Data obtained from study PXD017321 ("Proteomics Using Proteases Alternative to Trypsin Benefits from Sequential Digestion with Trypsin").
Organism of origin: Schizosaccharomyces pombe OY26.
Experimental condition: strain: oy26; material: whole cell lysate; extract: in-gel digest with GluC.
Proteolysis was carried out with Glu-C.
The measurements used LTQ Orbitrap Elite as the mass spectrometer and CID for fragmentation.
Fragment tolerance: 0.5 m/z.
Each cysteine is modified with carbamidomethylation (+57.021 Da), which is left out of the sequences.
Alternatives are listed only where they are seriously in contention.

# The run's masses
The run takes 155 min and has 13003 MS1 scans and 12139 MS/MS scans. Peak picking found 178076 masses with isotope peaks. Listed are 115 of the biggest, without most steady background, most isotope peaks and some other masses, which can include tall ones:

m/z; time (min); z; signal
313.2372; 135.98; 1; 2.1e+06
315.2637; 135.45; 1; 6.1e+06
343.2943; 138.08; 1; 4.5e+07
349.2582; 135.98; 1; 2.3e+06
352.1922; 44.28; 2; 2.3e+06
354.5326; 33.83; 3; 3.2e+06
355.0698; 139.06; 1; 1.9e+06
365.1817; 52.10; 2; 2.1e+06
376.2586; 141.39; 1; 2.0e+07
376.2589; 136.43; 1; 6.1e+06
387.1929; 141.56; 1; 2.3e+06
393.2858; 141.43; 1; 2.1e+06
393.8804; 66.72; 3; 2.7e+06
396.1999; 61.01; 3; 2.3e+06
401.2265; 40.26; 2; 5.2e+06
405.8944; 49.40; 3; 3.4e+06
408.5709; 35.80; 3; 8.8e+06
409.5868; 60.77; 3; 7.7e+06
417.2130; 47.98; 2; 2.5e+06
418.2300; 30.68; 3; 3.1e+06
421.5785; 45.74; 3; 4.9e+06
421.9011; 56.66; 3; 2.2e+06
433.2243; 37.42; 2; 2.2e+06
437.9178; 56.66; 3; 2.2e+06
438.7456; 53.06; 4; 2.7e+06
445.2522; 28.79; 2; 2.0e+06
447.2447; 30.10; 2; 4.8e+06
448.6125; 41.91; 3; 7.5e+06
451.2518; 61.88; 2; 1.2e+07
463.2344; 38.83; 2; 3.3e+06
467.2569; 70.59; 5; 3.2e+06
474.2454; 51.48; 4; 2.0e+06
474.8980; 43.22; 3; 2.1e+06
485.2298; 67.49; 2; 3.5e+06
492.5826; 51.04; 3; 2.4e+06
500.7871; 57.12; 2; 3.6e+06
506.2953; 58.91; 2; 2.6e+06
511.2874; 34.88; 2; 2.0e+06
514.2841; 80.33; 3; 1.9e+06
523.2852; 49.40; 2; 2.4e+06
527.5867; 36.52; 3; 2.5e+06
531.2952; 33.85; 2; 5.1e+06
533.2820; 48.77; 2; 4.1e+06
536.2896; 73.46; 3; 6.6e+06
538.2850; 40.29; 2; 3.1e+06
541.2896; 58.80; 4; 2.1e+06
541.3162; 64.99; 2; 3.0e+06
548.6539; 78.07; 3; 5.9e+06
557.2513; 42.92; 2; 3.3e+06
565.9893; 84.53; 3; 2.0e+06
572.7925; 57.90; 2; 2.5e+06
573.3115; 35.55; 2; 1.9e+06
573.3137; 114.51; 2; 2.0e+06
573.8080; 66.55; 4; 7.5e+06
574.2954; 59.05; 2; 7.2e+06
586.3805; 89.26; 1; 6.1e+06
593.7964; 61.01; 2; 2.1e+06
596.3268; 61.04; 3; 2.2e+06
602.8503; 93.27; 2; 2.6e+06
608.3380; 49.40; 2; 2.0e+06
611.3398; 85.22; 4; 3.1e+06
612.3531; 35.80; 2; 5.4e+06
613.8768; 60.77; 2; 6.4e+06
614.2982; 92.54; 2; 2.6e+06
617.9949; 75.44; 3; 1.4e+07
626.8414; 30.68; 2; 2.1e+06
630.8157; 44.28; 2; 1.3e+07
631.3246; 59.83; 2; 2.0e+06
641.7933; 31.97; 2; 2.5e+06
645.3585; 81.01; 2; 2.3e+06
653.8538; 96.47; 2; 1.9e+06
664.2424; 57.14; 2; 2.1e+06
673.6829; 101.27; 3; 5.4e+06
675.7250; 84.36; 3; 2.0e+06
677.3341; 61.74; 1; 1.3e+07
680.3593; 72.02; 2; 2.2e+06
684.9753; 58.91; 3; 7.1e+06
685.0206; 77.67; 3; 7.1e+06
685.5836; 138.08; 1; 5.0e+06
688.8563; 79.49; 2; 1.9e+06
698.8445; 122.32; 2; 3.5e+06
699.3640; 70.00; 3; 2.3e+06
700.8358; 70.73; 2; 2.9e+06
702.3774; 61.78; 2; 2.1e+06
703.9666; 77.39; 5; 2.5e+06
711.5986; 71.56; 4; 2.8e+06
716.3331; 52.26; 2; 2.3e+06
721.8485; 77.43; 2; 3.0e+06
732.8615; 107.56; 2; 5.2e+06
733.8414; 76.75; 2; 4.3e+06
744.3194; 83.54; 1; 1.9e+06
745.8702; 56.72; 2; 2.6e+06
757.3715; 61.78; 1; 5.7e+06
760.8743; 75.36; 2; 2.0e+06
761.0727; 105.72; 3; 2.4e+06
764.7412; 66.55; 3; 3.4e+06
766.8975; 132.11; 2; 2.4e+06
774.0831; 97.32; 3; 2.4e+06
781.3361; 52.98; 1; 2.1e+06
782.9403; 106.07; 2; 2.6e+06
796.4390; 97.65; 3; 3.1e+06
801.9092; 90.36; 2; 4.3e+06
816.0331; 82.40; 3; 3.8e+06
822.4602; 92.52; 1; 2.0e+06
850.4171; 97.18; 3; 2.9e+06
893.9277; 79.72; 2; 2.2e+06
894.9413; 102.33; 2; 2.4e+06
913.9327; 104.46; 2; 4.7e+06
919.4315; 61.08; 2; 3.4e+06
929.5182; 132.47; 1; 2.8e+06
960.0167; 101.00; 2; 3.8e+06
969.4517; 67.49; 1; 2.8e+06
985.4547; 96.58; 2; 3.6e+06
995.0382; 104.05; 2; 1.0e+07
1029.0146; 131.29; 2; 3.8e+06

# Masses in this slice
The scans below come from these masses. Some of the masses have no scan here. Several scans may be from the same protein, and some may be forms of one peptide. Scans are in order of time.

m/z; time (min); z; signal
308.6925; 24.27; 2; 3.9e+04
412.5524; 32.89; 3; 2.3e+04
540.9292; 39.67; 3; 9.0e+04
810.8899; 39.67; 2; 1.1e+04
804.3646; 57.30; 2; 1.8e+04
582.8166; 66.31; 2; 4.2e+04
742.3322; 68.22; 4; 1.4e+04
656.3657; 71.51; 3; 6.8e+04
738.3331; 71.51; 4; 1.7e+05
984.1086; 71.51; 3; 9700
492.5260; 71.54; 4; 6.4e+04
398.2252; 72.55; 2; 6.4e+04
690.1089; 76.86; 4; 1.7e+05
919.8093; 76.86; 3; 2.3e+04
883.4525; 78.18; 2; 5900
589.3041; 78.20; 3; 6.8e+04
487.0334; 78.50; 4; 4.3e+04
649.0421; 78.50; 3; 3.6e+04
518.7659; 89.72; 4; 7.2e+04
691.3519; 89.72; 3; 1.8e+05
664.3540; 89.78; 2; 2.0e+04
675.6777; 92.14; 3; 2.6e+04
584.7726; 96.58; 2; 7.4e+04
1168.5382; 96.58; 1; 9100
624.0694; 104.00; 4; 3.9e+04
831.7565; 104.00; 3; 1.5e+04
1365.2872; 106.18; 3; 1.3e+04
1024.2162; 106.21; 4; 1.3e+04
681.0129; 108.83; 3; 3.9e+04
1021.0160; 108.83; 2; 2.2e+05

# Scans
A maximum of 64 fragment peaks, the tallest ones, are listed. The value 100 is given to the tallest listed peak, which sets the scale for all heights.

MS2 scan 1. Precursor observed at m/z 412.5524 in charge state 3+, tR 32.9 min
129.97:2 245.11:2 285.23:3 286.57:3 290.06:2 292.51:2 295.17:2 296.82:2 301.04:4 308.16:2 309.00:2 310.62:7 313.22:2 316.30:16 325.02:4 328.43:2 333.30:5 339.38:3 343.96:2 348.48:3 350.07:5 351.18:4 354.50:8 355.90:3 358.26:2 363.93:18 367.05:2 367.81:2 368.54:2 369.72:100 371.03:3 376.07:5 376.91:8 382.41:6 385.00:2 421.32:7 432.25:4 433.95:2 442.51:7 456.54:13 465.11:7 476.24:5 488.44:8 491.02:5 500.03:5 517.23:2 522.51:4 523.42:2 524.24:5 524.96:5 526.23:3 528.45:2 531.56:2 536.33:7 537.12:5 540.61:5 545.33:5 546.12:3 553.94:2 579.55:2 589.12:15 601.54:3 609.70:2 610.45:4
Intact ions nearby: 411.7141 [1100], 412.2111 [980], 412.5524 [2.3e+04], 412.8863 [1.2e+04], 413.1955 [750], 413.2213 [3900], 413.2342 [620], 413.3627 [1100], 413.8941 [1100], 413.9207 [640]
Rank 1: not identified

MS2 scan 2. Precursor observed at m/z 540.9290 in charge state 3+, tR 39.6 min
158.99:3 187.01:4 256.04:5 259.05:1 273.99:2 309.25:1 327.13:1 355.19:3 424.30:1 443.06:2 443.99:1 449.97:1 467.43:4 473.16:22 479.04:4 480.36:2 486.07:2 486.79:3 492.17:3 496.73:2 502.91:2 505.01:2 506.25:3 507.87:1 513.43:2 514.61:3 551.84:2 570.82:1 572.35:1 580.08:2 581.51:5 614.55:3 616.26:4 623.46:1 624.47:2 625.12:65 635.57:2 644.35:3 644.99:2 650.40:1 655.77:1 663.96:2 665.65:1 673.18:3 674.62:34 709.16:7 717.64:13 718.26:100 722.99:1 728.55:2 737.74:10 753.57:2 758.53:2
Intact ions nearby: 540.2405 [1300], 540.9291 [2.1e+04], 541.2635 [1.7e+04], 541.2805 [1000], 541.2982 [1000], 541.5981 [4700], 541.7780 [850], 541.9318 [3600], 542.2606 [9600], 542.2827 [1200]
Rank 1: DASVSQVQRHHVEE (99%)
Protein: Cell division cycle protein 48 (cdc48, Q9P3A7)
Fragment assignments:
y9++	581.51
y10++	625.12
y11++	674.62
y12++	718.26
b2	187.01
b13++	737.74
y12-H2O+++	473.16
b3-H2O	256.04
b4-H2O	355.19
a2	158.99

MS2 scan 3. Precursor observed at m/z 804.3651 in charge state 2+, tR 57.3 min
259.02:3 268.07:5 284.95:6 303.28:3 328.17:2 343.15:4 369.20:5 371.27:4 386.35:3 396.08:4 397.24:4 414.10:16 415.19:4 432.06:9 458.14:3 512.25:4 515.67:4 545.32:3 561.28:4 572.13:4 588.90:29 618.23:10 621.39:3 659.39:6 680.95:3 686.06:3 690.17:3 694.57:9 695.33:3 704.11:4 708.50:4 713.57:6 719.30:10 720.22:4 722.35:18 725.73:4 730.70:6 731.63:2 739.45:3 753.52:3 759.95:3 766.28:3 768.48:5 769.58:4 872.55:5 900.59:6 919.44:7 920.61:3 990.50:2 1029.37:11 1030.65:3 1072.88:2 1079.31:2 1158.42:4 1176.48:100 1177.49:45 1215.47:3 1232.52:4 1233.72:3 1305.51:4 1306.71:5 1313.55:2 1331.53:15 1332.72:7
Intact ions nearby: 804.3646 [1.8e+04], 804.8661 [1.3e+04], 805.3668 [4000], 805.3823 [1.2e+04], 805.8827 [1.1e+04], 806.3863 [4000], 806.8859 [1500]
Rank 1: SNTEPCISTGGKVEE (99%)
Protein: Brefeldin A resistance protein (hba1, Q09146)
Fragment assignments:
y5	561.28
y6	618.23
y7	719.30
y9	919.44
y11	1176.48
y11++	588.90
y12	1305.51
b4	432.06
b9	990.50
b12	1232.52
b13	1331.53
y2-H2O	259.02
y11-H2O	1158.42
b4-H2O	414.10
b5-NH3	512.25
b10-H2O	1029.37
b12-NH3	1215.47
b13-H2O	1313.55
y7 isotope	720.22
y9 isotope	920.61
y11 isotope	1177.49
b12 isotope	1233.72
b13 isotope	1332.72

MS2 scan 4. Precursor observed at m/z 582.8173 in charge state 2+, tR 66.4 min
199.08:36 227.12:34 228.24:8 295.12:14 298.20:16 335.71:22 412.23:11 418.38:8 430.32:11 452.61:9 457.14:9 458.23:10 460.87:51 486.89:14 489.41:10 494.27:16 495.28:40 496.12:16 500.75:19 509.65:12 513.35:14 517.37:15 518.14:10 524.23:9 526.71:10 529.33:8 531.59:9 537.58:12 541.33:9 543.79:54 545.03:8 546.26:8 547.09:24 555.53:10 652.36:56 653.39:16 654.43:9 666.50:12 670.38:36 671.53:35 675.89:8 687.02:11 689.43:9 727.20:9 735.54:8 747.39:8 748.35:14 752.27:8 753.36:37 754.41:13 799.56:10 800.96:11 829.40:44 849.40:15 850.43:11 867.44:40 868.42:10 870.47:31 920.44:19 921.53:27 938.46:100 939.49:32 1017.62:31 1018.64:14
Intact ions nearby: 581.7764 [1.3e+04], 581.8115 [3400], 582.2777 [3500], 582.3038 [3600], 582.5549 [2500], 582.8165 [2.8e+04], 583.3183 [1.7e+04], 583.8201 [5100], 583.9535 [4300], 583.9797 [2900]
Rank 1: LLANTSAKAFE (99%)
Protein: Brefeldin A resistance protein (hba1, Q09146)
Fragment assignments:
y2	295.12
y4	494.27
y6	652.36
y7	753.36
y8	867.44
y9	938.46
b2	227.12
b3	298.20
b4	412.23
b5	513.35
b8	799.56
b9	870.47
b10	1017.62
y8-H2O	849.40
y9-H2O	920.44
b5-H2O	495.28
a2	199.08
b5-H2O isotope	496.12
y7 isotope	754.41
y8 isotope	868.42
y9 isotope	939.49
b10 isotope	1018.64

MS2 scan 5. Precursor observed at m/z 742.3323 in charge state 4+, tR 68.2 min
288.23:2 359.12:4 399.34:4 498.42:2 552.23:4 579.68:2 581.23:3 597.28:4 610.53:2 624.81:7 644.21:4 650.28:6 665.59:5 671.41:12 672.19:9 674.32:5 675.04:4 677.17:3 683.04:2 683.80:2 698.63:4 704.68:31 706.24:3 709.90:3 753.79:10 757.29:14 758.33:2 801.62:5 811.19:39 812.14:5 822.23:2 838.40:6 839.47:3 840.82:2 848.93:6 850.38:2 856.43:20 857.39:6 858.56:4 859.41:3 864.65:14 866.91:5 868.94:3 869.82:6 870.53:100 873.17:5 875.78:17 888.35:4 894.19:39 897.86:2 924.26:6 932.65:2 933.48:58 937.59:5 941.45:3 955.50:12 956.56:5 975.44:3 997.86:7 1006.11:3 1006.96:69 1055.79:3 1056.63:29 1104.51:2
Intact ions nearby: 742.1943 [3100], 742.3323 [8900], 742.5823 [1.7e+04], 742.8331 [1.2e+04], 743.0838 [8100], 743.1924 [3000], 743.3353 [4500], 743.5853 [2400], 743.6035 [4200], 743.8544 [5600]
Rank 1: TGEAPADDVVM[+15.9949]DEDASVSQVQRHHVEE (99%)
Protein: Cell division cycle protein 48 (cdc48, Q9P3A7)
Fragment assignments:
y5	650.28
y13++	753.79
y14++	811.19
y15++	875.78
y17+++	671.41
y18+++	704.68
y23+++	870.53
b3	288.23
b4	359.12
b8	757.29
b9	856.43
b10	955.50
b9-H2O	838.40
b24+++ or y23-NH3+++	864.65
y24+++ or b18-H2O++	894.19
b8 isotope	758.33
b9-H2O isotope	839.47
b9 isotope	857.39
b10 isotope	956.56

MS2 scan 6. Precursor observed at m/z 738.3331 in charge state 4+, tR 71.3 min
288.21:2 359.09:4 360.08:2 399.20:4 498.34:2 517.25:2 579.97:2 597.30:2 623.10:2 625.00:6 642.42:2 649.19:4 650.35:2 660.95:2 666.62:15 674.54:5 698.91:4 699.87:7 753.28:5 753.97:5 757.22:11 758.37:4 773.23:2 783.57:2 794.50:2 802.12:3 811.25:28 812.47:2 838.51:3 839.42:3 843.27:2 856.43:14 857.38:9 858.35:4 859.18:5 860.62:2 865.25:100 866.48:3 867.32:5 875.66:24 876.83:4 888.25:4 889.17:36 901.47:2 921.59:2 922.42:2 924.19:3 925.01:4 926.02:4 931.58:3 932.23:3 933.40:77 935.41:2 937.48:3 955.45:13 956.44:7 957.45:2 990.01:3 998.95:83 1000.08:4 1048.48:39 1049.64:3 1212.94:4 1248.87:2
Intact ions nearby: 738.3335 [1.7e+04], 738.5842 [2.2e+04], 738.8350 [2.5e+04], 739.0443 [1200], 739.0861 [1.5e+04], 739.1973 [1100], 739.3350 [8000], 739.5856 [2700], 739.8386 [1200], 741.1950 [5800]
Against scan 5, this peptide measures about 16.00 Da lighter. Shared peaks include that scan's b3, b4, b8, b9, b10, y14++ and y15++.
Rank 1: TGEAPADDVVMDEDASVSQVQRHHVEE (99%)
Protein: Cell division cycle protein 48 (cdc48, Q9P3A7)
Fragment assignments:
y10++	625.00
y11++	674.54
y14++	811.25
y15++	875.66
y16++	933.40
b3	288.21
b4	359.09
b8	757.22
b9	856.43
b10	955.45
b10-H2O	937.48
b8 isotope	758.37
b9 isotope	857.38
b10 isotope	956.44

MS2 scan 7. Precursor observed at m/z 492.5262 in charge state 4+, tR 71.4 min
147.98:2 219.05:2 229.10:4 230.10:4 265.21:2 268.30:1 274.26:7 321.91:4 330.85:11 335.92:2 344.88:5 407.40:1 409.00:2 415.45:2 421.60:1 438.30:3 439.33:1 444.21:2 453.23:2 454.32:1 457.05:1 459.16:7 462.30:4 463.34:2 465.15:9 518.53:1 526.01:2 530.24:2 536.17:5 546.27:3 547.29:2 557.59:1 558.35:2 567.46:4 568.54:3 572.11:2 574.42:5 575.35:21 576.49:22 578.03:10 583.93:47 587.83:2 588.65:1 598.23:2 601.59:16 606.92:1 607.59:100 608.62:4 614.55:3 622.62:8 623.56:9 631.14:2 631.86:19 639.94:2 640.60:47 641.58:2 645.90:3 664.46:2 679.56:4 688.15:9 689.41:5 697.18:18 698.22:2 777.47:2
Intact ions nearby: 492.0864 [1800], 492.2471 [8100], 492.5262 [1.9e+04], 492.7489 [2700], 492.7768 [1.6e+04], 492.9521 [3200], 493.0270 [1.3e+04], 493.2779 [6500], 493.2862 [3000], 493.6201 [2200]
Rank 1: ARFSILQTQLRHTPVAE (99%)
Protein: Cell division cycle protein 48 (cdc48, Q9P3A7)
Fragment assignments:
y2	219.05
y10++	576.49
y11++	640.60
y12++	697.18
y12+++	465.15
b4	462.30
b5	575.35
b15+++	583.93
b16+++	607.59
y12-H2O++ or b6	688.15
b4 isotope	463.34

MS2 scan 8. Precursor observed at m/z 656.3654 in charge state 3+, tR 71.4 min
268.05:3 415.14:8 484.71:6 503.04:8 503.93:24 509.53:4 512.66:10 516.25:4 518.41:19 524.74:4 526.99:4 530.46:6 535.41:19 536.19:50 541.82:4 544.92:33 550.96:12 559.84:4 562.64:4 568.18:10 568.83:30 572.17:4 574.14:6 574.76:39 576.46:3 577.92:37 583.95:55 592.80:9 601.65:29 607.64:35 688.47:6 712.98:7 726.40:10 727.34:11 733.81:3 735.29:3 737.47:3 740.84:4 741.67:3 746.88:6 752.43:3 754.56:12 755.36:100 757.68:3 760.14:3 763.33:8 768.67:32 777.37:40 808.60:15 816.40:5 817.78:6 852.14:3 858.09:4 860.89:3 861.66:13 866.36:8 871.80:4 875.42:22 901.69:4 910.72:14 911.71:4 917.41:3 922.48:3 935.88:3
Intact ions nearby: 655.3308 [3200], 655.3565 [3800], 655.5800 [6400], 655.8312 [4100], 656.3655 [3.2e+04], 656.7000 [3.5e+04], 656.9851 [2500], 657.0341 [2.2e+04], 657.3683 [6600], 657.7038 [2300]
The same neutral mass as scan 7, in a different charge state and at about the same time. Shared peaks include scan 7's b15+++, b16+++ and y10++.
Rank 1: ARFSILQTQLRHTPVAE (99%)
Protein: Cell division cycle protein 48 (cdc48, Q9P3A7)
Fragment assignments:
y4	415.14
y5	516.25
y8	922.48
y10++	576.46
b6	688.47
b8	917.41
b12++	726.40
b13++	777.37
b13+++	518.41
b14+++	550.96
b15++	875.42
b15+++	583.95
b16++	910.72
b16+++	607.64
y15-H2O++	861.66

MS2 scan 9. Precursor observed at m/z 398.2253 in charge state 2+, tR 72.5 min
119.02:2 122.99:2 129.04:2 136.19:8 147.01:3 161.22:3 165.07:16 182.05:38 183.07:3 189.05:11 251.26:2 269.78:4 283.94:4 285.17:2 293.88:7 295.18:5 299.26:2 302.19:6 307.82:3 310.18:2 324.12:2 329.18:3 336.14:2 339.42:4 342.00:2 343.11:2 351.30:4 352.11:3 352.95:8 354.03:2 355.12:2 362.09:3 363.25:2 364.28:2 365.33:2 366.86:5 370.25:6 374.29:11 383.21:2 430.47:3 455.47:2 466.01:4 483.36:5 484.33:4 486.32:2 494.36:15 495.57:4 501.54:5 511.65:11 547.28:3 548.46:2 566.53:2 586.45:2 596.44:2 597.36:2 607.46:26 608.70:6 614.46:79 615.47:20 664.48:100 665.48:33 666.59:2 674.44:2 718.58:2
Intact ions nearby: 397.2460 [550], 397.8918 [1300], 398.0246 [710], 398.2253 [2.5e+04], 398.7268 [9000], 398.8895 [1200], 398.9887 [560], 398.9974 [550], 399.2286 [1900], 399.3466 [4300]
Rank 1: MGLKALY (99%)
Protein: 6,7-dimethyl-8-ribityllumazine synthase (rib4, Q9UUB1)
Fragment assignments:
y1	182.05
y2	295.18
y4	494.36
y5	607.46
y6	664.48
b2	189.05
b3	302.19
b6	614.46
y1-NH3	165.07
b5-H2O	483.36
b6-NH3	597.36
a2	161.22
Y immonium	136.19
b6 isotope	615.47
y6 isotope	665.48

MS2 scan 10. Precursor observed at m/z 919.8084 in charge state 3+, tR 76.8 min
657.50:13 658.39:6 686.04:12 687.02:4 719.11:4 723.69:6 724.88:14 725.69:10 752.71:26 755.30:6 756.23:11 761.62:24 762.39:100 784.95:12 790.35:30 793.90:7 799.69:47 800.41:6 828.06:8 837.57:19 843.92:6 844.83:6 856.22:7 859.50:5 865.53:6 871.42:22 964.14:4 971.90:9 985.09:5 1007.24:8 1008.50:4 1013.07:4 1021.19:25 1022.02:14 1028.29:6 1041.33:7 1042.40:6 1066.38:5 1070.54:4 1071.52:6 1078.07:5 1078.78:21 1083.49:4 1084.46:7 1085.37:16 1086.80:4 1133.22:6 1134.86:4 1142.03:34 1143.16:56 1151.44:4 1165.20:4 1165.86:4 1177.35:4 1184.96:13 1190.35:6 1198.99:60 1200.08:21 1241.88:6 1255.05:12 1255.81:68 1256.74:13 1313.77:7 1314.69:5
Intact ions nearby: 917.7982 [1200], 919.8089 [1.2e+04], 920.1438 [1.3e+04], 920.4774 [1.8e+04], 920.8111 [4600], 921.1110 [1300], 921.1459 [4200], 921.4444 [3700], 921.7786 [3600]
Rank 1: LDSIAKARGASAGDSGGGDRVVNQLLTE (90%)
Protein: Cell division cycle protein 48 (cdc48, Q9P3A7)
Fragment assignments:
y9	1071.52
y24++	1165.20
b11	1070.54
b14++	657.50
b21++	971.90
b23++	1078.07
b24++	1142.03
b25++	1198.99
b25+++	799.69
b26++	1255.05
b22++ or y21-H2O++	1021.19

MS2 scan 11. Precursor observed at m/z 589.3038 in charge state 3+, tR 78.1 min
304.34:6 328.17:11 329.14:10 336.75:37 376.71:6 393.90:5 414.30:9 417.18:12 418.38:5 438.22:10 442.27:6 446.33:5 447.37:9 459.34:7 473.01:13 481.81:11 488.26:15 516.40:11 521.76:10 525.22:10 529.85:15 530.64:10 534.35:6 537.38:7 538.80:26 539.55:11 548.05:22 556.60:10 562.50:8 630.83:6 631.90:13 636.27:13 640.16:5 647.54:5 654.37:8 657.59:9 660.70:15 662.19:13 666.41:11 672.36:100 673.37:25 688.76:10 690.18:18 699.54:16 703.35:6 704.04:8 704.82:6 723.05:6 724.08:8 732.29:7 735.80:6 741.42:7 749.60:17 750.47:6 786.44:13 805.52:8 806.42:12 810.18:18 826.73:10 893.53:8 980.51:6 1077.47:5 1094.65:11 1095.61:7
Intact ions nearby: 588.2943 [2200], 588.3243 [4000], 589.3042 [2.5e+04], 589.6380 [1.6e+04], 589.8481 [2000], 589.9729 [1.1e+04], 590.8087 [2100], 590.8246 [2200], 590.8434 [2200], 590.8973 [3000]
Rank 1: NFRFALGSSNPSALRE (99%)
Protein: Cell division cycle protein 48 (cdc48, Q9P3A7)
Fragment assignments:
y3	417.18
y4	488.26
y6	672.36
y6++	336.75
y7	786.44
y7++	393.90
y15++	826.73
b5	636.27
b7	806.42
b8	893.53
b8++	447.37
b9	980.51
b10	1094.65
b10++	548.05
b15++	810.18
y6-H2O	654.37
b8-H2O++	438.22
b9-H2O++	481.81
b10-NH3	1077.47
b10-H2O++	538.80
b12-H2O++	630.83
b14-H2O++	723.05
y6 isotope	673.37
b10 isotope	1095.61

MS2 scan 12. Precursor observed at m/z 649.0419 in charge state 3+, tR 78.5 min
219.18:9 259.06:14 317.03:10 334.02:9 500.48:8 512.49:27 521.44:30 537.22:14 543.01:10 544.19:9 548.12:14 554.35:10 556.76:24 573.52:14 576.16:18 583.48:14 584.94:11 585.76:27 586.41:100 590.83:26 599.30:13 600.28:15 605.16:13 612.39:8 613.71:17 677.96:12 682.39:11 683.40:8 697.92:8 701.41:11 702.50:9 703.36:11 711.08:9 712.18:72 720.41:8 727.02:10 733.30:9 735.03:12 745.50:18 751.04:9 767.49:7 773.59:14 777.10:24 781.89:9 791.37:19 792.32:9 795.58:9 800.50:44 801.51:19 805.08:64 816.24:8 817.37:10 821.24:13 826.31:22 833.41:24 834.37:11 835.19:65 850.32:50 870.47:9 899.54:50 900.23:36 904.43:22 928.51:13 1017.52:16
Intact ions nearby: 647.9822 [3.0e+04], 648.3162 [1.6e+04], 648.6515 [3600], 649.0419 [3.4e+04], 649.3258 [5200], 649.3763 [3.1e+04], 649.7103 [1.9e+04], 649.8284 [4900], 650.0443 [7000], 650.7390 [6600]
Rank 1: FVVQRAVKLAIKDSIEE (99%)
Protein: Cell division cycle protein 48 (cdc48, Q9P3A7)
Fragment assignments:
y6	720.41
y7	833.41
y8	904.43
y9	1017.52
y10++	573.52
y15++	850.32
b6	701.41
b8	928.51
b9++	521.44
b10++	556.76
b13++	735.03
b15++	835.19
y2-H2O	259.06
y7-NH3	816.24
y9-H2O++	500.48
b5-H2O	612.39
b9-H2O++	512.49
a2	219.18
y16+++ or b16+++	600.28
b7 or y14++	800.50
y16++ or b16++	899.54
y7 isotope	834.37

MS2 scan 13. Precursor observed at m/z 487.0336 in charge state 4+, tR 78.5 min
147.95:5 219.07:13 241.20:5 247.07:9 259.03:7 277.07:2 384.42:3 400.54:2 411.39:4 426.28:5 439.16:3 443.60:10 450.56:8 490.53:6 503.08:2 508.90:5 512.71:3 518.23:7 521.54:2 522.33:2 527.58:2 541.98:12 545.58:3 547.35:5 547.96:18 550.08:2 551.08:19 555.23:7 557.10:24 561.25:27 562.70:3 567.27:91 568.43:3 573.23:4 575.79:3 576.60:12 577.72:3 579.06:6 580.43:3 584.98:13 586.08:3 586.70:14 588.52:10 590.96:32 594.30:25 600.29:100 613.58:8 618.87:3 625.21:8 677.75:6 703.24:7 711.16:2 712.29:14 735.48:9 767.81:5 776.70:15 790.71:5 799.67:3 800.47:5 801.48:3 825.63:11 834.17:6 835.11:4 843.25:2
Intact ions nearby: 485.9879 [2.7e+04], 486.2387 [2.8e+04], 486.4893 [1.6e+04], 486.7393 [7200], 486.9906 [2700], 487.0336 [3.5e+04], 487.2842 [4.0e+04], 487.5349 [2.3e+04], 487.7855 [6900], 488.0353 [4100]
Rank 1: FVVQRAVKLAIKDSIEE (99%)
Protein: Cell division cycle protein 48 (cdc48, Q9P3A7)
Fragment assignments:
y1	147.95
y2	277.07
y15+++	567.27
b2	247.07
b10++	557.10
b11++	613.58
b10-H2O++	547.96
a2	219.07
y16+++ or b16+++	600.29

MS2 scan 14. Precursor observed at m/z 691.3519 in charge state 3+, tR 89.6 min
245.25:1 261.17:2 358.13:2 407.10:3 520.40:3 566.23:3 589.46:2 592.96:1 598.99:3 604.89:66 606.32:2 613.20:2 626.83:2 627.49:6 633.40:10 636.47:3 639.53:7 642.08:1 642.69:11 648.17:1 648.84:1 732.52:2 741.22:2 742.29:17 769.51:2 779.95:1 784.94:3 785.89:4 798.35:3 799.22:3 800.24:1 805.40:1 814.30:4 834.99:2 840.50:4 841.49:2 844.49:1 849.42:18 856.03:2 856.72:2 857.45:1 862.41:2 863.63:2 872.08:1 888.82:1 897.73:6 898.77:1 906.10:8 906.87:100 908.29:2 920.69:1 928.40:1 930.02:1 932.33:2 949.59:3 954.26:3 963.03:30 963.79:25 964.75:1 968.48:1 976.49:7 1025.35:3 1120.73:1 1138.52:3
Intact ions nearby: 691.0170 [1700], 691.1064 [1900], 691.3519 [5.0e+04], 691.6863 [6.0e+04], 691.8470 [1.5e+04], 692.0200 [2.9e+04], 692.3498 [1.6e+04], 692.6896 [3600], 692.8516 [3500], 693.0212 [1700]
Rank 1: DVDLRAVAKATHGFSGADLE (99%)
Protein: Cell division cycle protein 48 (cdc48, Q9P3A7)
Fragment assignments:
y2	261.17
b7	769.51
b8	840.50
b10++	520.40
b12++	639.53
b15++	784.94
b17++	849.42
b18++	906.87
b18+++	604.89
b19++	963.03
b19+++	642.69
b8 isotope	841.49

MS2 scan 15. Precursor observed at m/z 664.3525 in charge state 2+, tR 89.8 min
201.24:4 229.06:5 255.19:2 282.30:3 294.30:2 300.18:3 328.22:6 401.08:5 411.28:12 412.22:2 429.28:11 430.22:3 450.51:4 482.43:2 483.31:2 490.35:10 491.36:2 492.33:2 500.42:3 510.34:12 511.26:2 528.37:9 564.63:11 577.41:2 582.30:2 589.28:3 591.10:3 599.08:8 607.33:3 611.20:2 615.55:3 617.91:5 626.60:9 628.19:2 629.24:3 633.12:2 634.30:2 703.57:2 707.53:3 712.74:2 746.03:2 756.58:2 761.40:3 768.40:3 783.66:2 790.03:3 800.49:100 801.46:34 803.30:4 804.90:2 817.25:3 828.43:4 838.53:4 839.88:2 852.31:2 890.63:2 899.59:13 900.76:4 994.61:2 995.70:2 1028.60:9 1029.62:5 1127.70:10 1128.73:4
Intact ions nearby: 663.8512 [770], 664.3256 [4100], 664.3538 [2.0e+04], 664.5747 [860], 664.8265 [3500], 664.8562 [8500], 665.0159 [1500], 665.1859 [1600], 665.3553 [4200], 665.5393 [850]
Rank 1: TVVEVPNVRWE (99%)
Protein: Cell division cycle protein 48 (cdc48, Q9P3A7)
Fragment assignments:
y3	490.35
y4	589.28
y6	800.49
y7	899.59
y7++	450.51
y8	1028.60
y9	1127.70
y9++	564.63
b2	201.24
b3	300.18
b4	429.28
b5	528.37
b8	838.53
b9	994.61
b3-H2O	282.30
b4-H2O	411.28
b5-H2O	510.34
b6-H2O	607.33
a5	500.42
b4-H2O isotope	412.22
b4 isotope	430.22
y3 isotope	491.36
b5-H2O isotope	511.26
y6 isotope	801.46
y7 isotope	900.76
y8 isotope	1029.62
y9 isotope	1128.73

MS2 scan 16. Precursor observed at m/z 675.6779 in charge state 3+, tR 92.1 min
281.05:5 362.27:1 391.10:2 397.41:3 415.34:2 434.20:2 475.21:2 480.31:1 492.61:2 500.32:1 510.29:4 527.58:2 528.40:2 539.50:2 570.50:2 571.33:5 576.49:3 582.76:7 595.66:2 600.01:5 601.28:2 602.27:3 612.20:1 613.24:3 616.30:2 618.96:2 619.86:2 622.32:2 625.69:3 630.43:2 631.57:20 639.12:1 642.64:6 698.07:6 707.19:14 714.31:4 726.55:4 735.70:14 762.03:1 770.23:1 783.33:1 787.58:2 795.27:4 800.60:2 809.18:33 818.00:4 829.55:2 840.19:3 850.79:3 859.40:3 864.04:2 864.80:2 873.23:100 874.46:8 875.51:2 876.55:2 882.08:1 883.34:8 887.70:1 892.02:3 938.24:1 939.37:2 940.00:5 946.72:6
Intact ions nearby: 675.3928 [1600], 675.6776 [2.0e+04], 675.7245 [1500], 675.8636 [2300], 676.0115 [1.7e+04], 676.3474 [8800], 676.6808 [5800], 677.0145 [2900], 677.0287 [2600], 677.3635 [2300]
Rank 1: AYAHQLLTSRGLTGFQFD (90%)
Protein: Cell division cycle protein 48 (cdc48, Q9P3A7)
Fragment assignments:
y2	281.05
y5	613.24
y6	714.31
b11++	600.01
b13++	707.19
b14++	735.70
b15++	809.18
b16++	873.23
b17++	946.72
b17+++	631.57

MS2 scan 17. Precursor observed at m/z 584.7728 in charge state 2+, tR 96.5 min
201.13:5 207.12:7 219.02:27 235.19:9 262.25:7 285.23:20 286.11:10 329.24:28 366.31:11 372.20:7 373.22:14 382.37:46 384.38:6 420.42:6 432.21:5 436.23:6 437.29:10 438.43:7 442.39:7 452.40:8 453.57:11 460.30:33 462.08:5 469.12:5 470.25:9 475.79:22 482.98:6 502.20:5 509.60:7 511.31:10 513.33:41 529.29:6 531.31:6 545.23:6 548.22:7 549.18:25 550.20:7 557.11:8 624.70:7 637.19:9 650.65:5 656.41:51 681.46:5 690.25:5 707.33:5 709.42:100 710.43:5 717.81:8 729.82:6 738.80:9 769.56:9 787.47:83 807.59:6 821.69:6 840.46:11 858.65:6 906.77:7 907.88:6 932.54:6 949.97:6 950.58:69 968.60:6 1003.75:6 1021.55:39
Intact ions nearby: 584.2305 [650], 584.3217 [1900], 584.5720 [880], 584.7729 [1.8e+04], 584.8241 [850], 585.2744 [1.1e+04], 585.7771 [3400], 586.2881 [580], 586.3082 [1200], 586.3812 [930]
Rank 1: TVQMPVMYAE (99%)
Protein: Cell division cycle protein 48 (cdc48, Q9P3A7)
Fragment assignments:
y3	382.37
y4	513.33
y6	709.42
y7	840.46
y8	968.60
b3	329.24
b4	460.30
b6	656.41
b7	787.47
b8	950.58
b9	1021.55
b4-H2O	442.39
b7-H2O	769.56
b8-H2O	932.54
a4	432.21
y6 isotope	710.43

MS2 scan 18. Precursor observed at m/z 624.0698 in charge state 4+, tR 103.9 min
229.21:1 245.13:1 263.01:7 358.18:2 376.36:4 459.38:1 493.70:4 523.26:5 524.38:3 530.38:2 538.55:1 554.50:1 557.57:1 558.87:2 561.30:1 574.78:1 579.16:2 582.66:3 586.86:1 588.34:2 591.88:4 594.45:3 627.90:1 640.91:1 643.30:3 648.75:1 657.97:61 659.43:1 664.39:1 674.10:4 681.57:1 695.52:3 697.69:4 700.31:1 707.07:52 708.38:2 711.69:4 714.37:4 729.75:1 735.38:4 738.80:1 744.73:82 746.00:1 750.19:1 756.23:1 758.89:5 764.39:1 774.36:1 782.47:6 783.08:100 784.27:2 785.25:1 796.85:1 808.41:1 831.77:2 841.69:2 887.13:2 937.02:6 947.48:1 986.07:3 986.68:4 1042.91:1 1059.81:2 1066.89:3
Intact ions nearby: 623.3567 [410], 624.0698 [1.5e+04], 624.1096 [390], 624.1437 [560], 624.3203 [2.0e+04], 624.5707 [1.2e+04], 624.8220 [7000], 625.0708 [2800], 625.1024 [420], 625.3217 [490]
Rank 1: SNVRDIFDKARAAAPCVVFLDE (99%)
Protein: Cell division cycle protein 48 (cdc48, Q9P3A7)
Fragment assignments:
y2	263.01
y3	376.36
y4	523.26
y15++	831.77
b18++	986.07
b18+++	657.97
b19+++	707.07
b20+++	744.73
b21+++	783.08

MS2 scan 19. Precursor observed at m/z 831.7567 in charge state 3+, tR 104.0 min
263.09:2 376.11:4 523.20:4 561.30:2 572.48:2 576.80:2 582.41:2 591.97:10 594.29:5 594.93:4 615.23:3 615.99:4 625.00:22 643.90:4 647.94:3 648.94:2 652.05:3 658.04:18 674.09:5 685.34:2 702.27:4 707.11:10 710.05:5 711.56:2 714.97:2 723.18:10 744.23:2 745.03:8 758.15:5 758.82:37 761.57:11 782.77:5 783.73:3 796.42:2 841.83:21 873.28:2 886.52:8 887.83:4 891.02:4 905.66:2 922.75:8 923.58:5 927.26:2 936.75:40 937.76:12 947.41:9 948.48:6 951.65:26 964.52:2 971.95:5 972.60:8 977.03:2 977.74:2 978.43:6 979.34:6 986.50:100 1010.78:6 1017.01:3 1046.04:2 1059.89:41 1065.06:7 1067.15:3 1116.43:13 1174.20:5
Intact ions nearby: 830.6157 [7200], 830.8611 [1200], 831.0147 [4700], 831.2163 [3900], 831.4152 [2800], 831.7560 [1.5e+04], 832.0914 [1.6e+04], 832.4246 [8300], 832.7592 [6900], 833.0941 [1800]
The same neutral mass as scan 18, at another charge and at about the same time. Shared peaks include scan 18's b18++, b18+++, b19+++, y2, y3 and y4.
Rank 1: SNVRDIFDKARAAAPCVVFLDE (99%)
Protein: Cell division cycle protein 48 (cdc48, Q9P3A7)
Fragment assignments:
y2	263.09
y3	376.11
y4	523.20
y8	978.43
y13++	710.05
b6	685.34
b8	947.41
b13++	723.18
b14++	758.82
b16+++	591.97
b17++	936.75
b17+++	625.00
b18++	986.50
b18+++	658.04
b19++	1059.89
b19+++	707.11
b20++	1116.43
b8 isotope	948.48

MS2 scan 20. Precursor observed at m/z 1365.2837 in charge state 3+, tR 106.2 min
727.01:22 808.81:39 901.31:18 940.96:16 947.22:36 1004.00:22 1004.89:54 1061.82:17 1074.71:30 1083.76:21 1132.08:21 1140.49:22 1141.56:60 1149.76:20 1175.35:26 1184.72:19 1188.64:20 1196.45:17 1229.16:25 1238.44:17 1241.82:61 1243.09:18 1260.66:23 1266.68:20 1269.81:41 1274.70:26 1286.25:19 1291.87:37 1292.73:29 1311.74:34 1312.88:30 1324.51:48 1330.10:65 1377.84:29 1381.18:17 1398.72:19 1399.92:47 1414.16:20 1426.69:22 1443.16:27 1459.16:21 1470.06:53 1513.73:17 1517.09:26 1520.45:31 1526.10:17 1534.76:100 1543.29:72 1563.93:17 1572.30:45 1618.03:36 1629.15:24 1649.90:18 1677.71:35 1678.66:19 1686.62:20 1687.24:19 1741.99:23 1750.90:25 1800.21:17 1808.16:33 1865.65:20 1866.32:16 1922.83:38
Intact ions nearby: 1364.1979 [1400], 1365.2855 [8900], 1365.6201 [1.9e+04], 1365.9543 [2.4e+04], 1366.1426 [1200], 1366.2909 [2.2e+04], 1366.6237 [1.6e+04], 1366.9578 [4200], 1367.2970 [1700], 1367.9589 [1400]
Rank 1: AYAHQLLTSRGLTGFQFDSADSNTNGPSFGNDGADDLYA (60%)
Protein: Cell division cycle protein 48 (cdc48, Q9P3A7), if the peptide is right
Fragment assignments:
y14	1398.72
b10	1141.56
b12	1311.74
b15++	808.81
b18++	1004.00
b24++	1291.87
b21++ or y11-NH3	1140.49
b12 isotope	1312.88

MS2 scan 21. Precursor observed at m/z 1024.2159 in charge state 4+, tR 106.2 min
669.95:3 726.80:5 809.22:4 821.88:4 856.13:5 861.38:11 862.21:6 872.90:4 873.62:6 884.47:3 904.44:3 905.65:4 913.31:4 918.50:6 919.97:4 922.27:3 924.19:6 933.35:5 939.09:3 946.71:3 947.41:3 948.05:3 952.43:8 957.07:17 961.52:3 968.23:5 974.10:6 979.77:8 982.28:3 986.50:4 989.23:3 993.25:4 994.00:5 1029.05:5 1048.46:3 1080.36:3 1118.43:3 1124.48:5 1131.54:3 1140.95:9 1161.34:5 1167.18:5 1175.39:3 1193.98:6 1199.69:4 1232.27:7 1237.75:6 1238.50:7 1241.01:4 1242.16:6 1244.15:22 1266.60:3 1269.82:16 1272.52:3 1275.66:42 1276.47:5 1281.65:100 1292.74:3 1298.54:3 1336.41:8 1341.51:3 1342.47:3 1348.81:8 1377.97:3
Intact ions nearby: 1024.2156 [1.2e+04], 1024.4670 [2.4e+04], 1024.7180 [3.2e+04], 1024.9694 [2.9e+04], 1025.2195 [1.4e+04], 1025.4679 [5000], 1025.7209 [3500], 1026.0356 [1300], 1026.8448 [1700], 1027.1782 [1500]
Rank 1: AYAHQLLTSRGLTGFQFDSADSNTNGPSFGNDGADDLYA (90%)
Protein: Cell division cycle protein 48 (cdc48, Q9P3A7)
Fragment assignments:
y13	1341.51
b21++	1140.95
b24+++	861.38
b25++	1348.81
y13 isotope	1342.47

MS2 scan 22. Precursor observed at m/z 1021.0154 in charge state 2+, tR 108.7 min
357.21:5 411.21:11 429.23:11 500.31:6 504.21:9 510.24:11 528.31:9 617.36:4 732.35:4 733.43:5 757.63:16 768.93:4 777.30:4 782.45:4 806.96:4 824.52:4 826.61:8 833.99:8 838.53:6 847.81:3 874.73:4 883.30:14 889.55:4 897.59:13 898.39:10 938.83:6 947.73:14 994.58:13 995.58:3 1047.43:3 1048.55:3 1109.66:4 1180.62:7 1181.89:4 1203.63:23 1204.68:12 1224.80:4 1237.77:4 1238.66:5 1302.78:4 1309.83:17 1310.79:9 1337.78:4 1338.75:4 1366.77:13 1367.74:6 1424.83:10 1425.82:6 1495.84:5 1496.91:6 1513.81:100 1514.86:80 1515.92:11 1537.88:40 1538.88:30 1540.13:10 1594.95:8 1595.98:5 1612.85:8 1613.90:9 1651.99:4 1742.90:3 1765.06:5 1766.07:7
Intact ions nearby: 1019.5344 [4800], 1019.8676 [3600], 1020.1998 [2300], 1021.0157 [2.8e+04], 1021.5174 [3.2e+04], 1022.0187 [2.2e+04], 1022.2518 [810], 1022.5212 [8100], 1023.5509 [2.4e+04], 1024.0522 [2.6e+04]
Compared with scan 15, this peptide measures about 713.33 Da heavier. Recurring here: scan 15's b4, b5, b8 and b9. Shifted by that mass, divided by the ion's charge: scan 15's y3 to 1203.63 (y10 here), y4 to 1302.78 (y11 here), y6 to 1513.81 (y13 here), y7 to 1612.85 (y14 here), y7++ to 806.96 (y14++ here).
Rank 1: TVVEVPNVRWEDIGGLEE (99%)
Protein: Cell division cycle protein 48 (cdc48, Q9P3A7)
Fragment assignments:
y5	504.21
y6	617.36
y7	732.35
y9	1047.43
y10	1203.63
y11	1302.78
y13	1513.81
y13++	757.63
y14	1612.85
y14++	806.96
b4	429.23
b5	528.31
b8	838.53
b9	994.58
b10	1180.62
b11	1309.83
b12	1424.83
b13	1537.88
b15	1651.99
b16	1765.06
b16++	883.30
b17++	947.73
y13-H2O	1495.84
y13-NH3	1496.91
b4-H2O	411.21
b5-H2O	510.24
a5	500.31
b9 isotope	995.58
y10 isotope	1204.68
b11 isotope	1310.79
b12 isotope	1425.82
y13 isotope	1514.86
b13 isotope	1538.88
y14 isotope	1613.90

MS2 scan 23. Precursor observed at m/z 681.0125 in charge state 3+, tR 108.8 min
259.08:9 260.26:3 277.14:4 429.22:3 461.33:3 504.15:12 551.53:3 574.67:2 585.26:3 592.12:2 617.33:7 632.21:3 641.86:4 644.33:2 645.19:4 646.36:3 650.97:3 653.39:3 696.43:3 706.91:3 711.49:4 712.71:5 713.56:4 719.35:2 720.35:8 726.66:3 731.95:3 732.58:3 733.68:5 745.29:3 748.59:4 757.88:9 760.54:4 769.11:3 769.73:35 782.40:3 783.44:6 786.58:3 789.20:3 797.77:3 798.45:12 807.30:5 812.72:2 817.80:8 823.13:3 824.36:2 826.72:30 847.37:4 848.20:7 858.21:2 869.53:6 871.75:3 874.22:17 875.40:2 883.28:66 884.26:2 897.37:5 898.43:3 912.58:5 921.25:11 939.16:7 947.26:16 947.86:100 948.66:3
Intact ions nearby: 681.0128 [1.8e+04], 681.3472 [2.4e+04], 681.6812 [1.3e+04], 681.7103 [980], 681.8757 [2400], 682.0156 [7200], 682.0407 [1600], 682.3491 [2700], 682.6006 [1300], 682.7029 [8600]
Same neutral mass as scan 22, at another charge and at about the same time. The peaks in common include that scan's b16++, b17++, y5 and y6.
Rank 1: TVVEVPNVRWEDIGGLEE (99%)
Protein: Cell division cycle protein 48 (cdc48, Q9P3A7)
Fragment assignments:
y2	277.14
y5	504.15
y6	617.33
y16++	921.25
b13++	769.73
b15++	826.72
b16++	883.28
b17++	947.86
y2-H2O	259.08
b16-H2O++	874.22
b15-H2O++ or b15-NH3++	817.80

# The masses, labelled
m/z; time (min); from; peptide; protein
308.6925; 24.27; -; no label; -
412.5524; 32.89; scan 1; no label; -
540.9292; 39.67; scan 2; DASVSQVQRHHVEE; cdc48
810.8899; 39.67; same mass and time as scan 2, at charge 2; DASVSQVQRHHVEE; cdc48
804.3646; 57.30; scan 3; SNTEPCISTGGKVEE; hba1
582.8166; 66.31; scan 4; LLANTSAKAFE; hba1
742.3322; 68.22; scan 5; TGEAPADDVVM[+15.9949]DEDASVSQVQRHHVEE; cdc48
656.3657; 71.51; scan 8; ARFSILQTQLRHTPVAE; cdc48
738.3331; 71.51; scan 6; TGEAPADDVVMDEDASVSQVQRHHVEE; cdc48
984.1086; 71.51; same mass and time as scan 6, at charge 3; TGEAPADDVVMDEDASVSQVQRHHVEE; cdc48
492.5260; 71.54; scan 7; ARFSILQTQLRHTPVAE; cdc48
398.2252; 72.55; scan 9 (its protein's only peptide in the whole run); MGLKALY; rib4 (rests on one peptide)
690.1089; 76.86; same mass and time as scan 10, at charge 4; LDSIAKARGASAGDSGGGDRVVNQLLTE; cdc48
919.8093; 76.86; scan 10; LDSIAKARGASAGDSGGGDRVVNQLLTE; cdc48
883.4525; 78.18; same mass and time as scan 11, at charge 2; NFRFALGSSNPSALRE; cdc48
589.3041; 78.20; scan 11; NFRFALGSSNPSALRE; cdc48
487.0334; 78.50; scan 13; FVVQRAVKLAIKDSIEE; cdc48
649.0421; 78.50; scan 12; FVVQRAVKLAIKDSIEE; cdc48
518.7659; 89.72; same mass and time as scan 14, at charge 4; DVDLRAVAKATHGFSGADLE; cdc48
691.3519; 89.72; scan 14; DVDLRAVAKATHGFSGADLE; cdc48
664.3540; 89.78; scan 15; TVVEVPNVRWE; cdc48
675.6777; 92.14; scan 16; AYAHQLLTSRGLTGFQFD; cdc48
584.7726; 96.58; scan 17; TVQMPVMYAE; cdc48
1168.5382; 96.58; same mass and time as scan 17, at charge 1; TVQMPVMYAE; cdc48
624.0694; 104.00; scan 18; SNVRDIFDKARAAAPCVVFLDE; cdc48
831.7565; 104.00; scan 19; SNVRDIFDKARAAAPCVVFLDE; cdc48
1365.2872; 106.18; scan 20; AYAHQLLTSRGLTGFQFDSADSNTNGPSFGNDGADDLYA (uncertain); cdc48, if the peptide is right
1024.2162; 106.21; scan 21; AYAHQLLTSRGLTGFQFDSADSNTNGPSFGNDGADDLYA; cdc48
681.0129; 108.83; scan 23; TVVEVPNVRWEDIGGLEE; cdc48
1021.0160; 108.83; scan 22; TVVEVPNVRWEDIGGLEE; cdc48

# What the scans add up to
- Scans 2, 5, 6, 7, 8, 10, 11, 12, 13, 14, 15, 16, 17, 18, 19, 21, 22 and 23: 13 peptides of Cell division cycle protein 48 (cdc48, Q9P3A7). These scans cover residues 471-504, 512-521, 577-626, 671-724, 732-758 and 777-815 of its 815 residues. Scan 20 may belong here too.
- Scans 3 and 4: 2 peptides of Brefeldin A resistance protein (hba1, Q09146). These scans cover residues 90-104 and 222-232 of its 399 residues.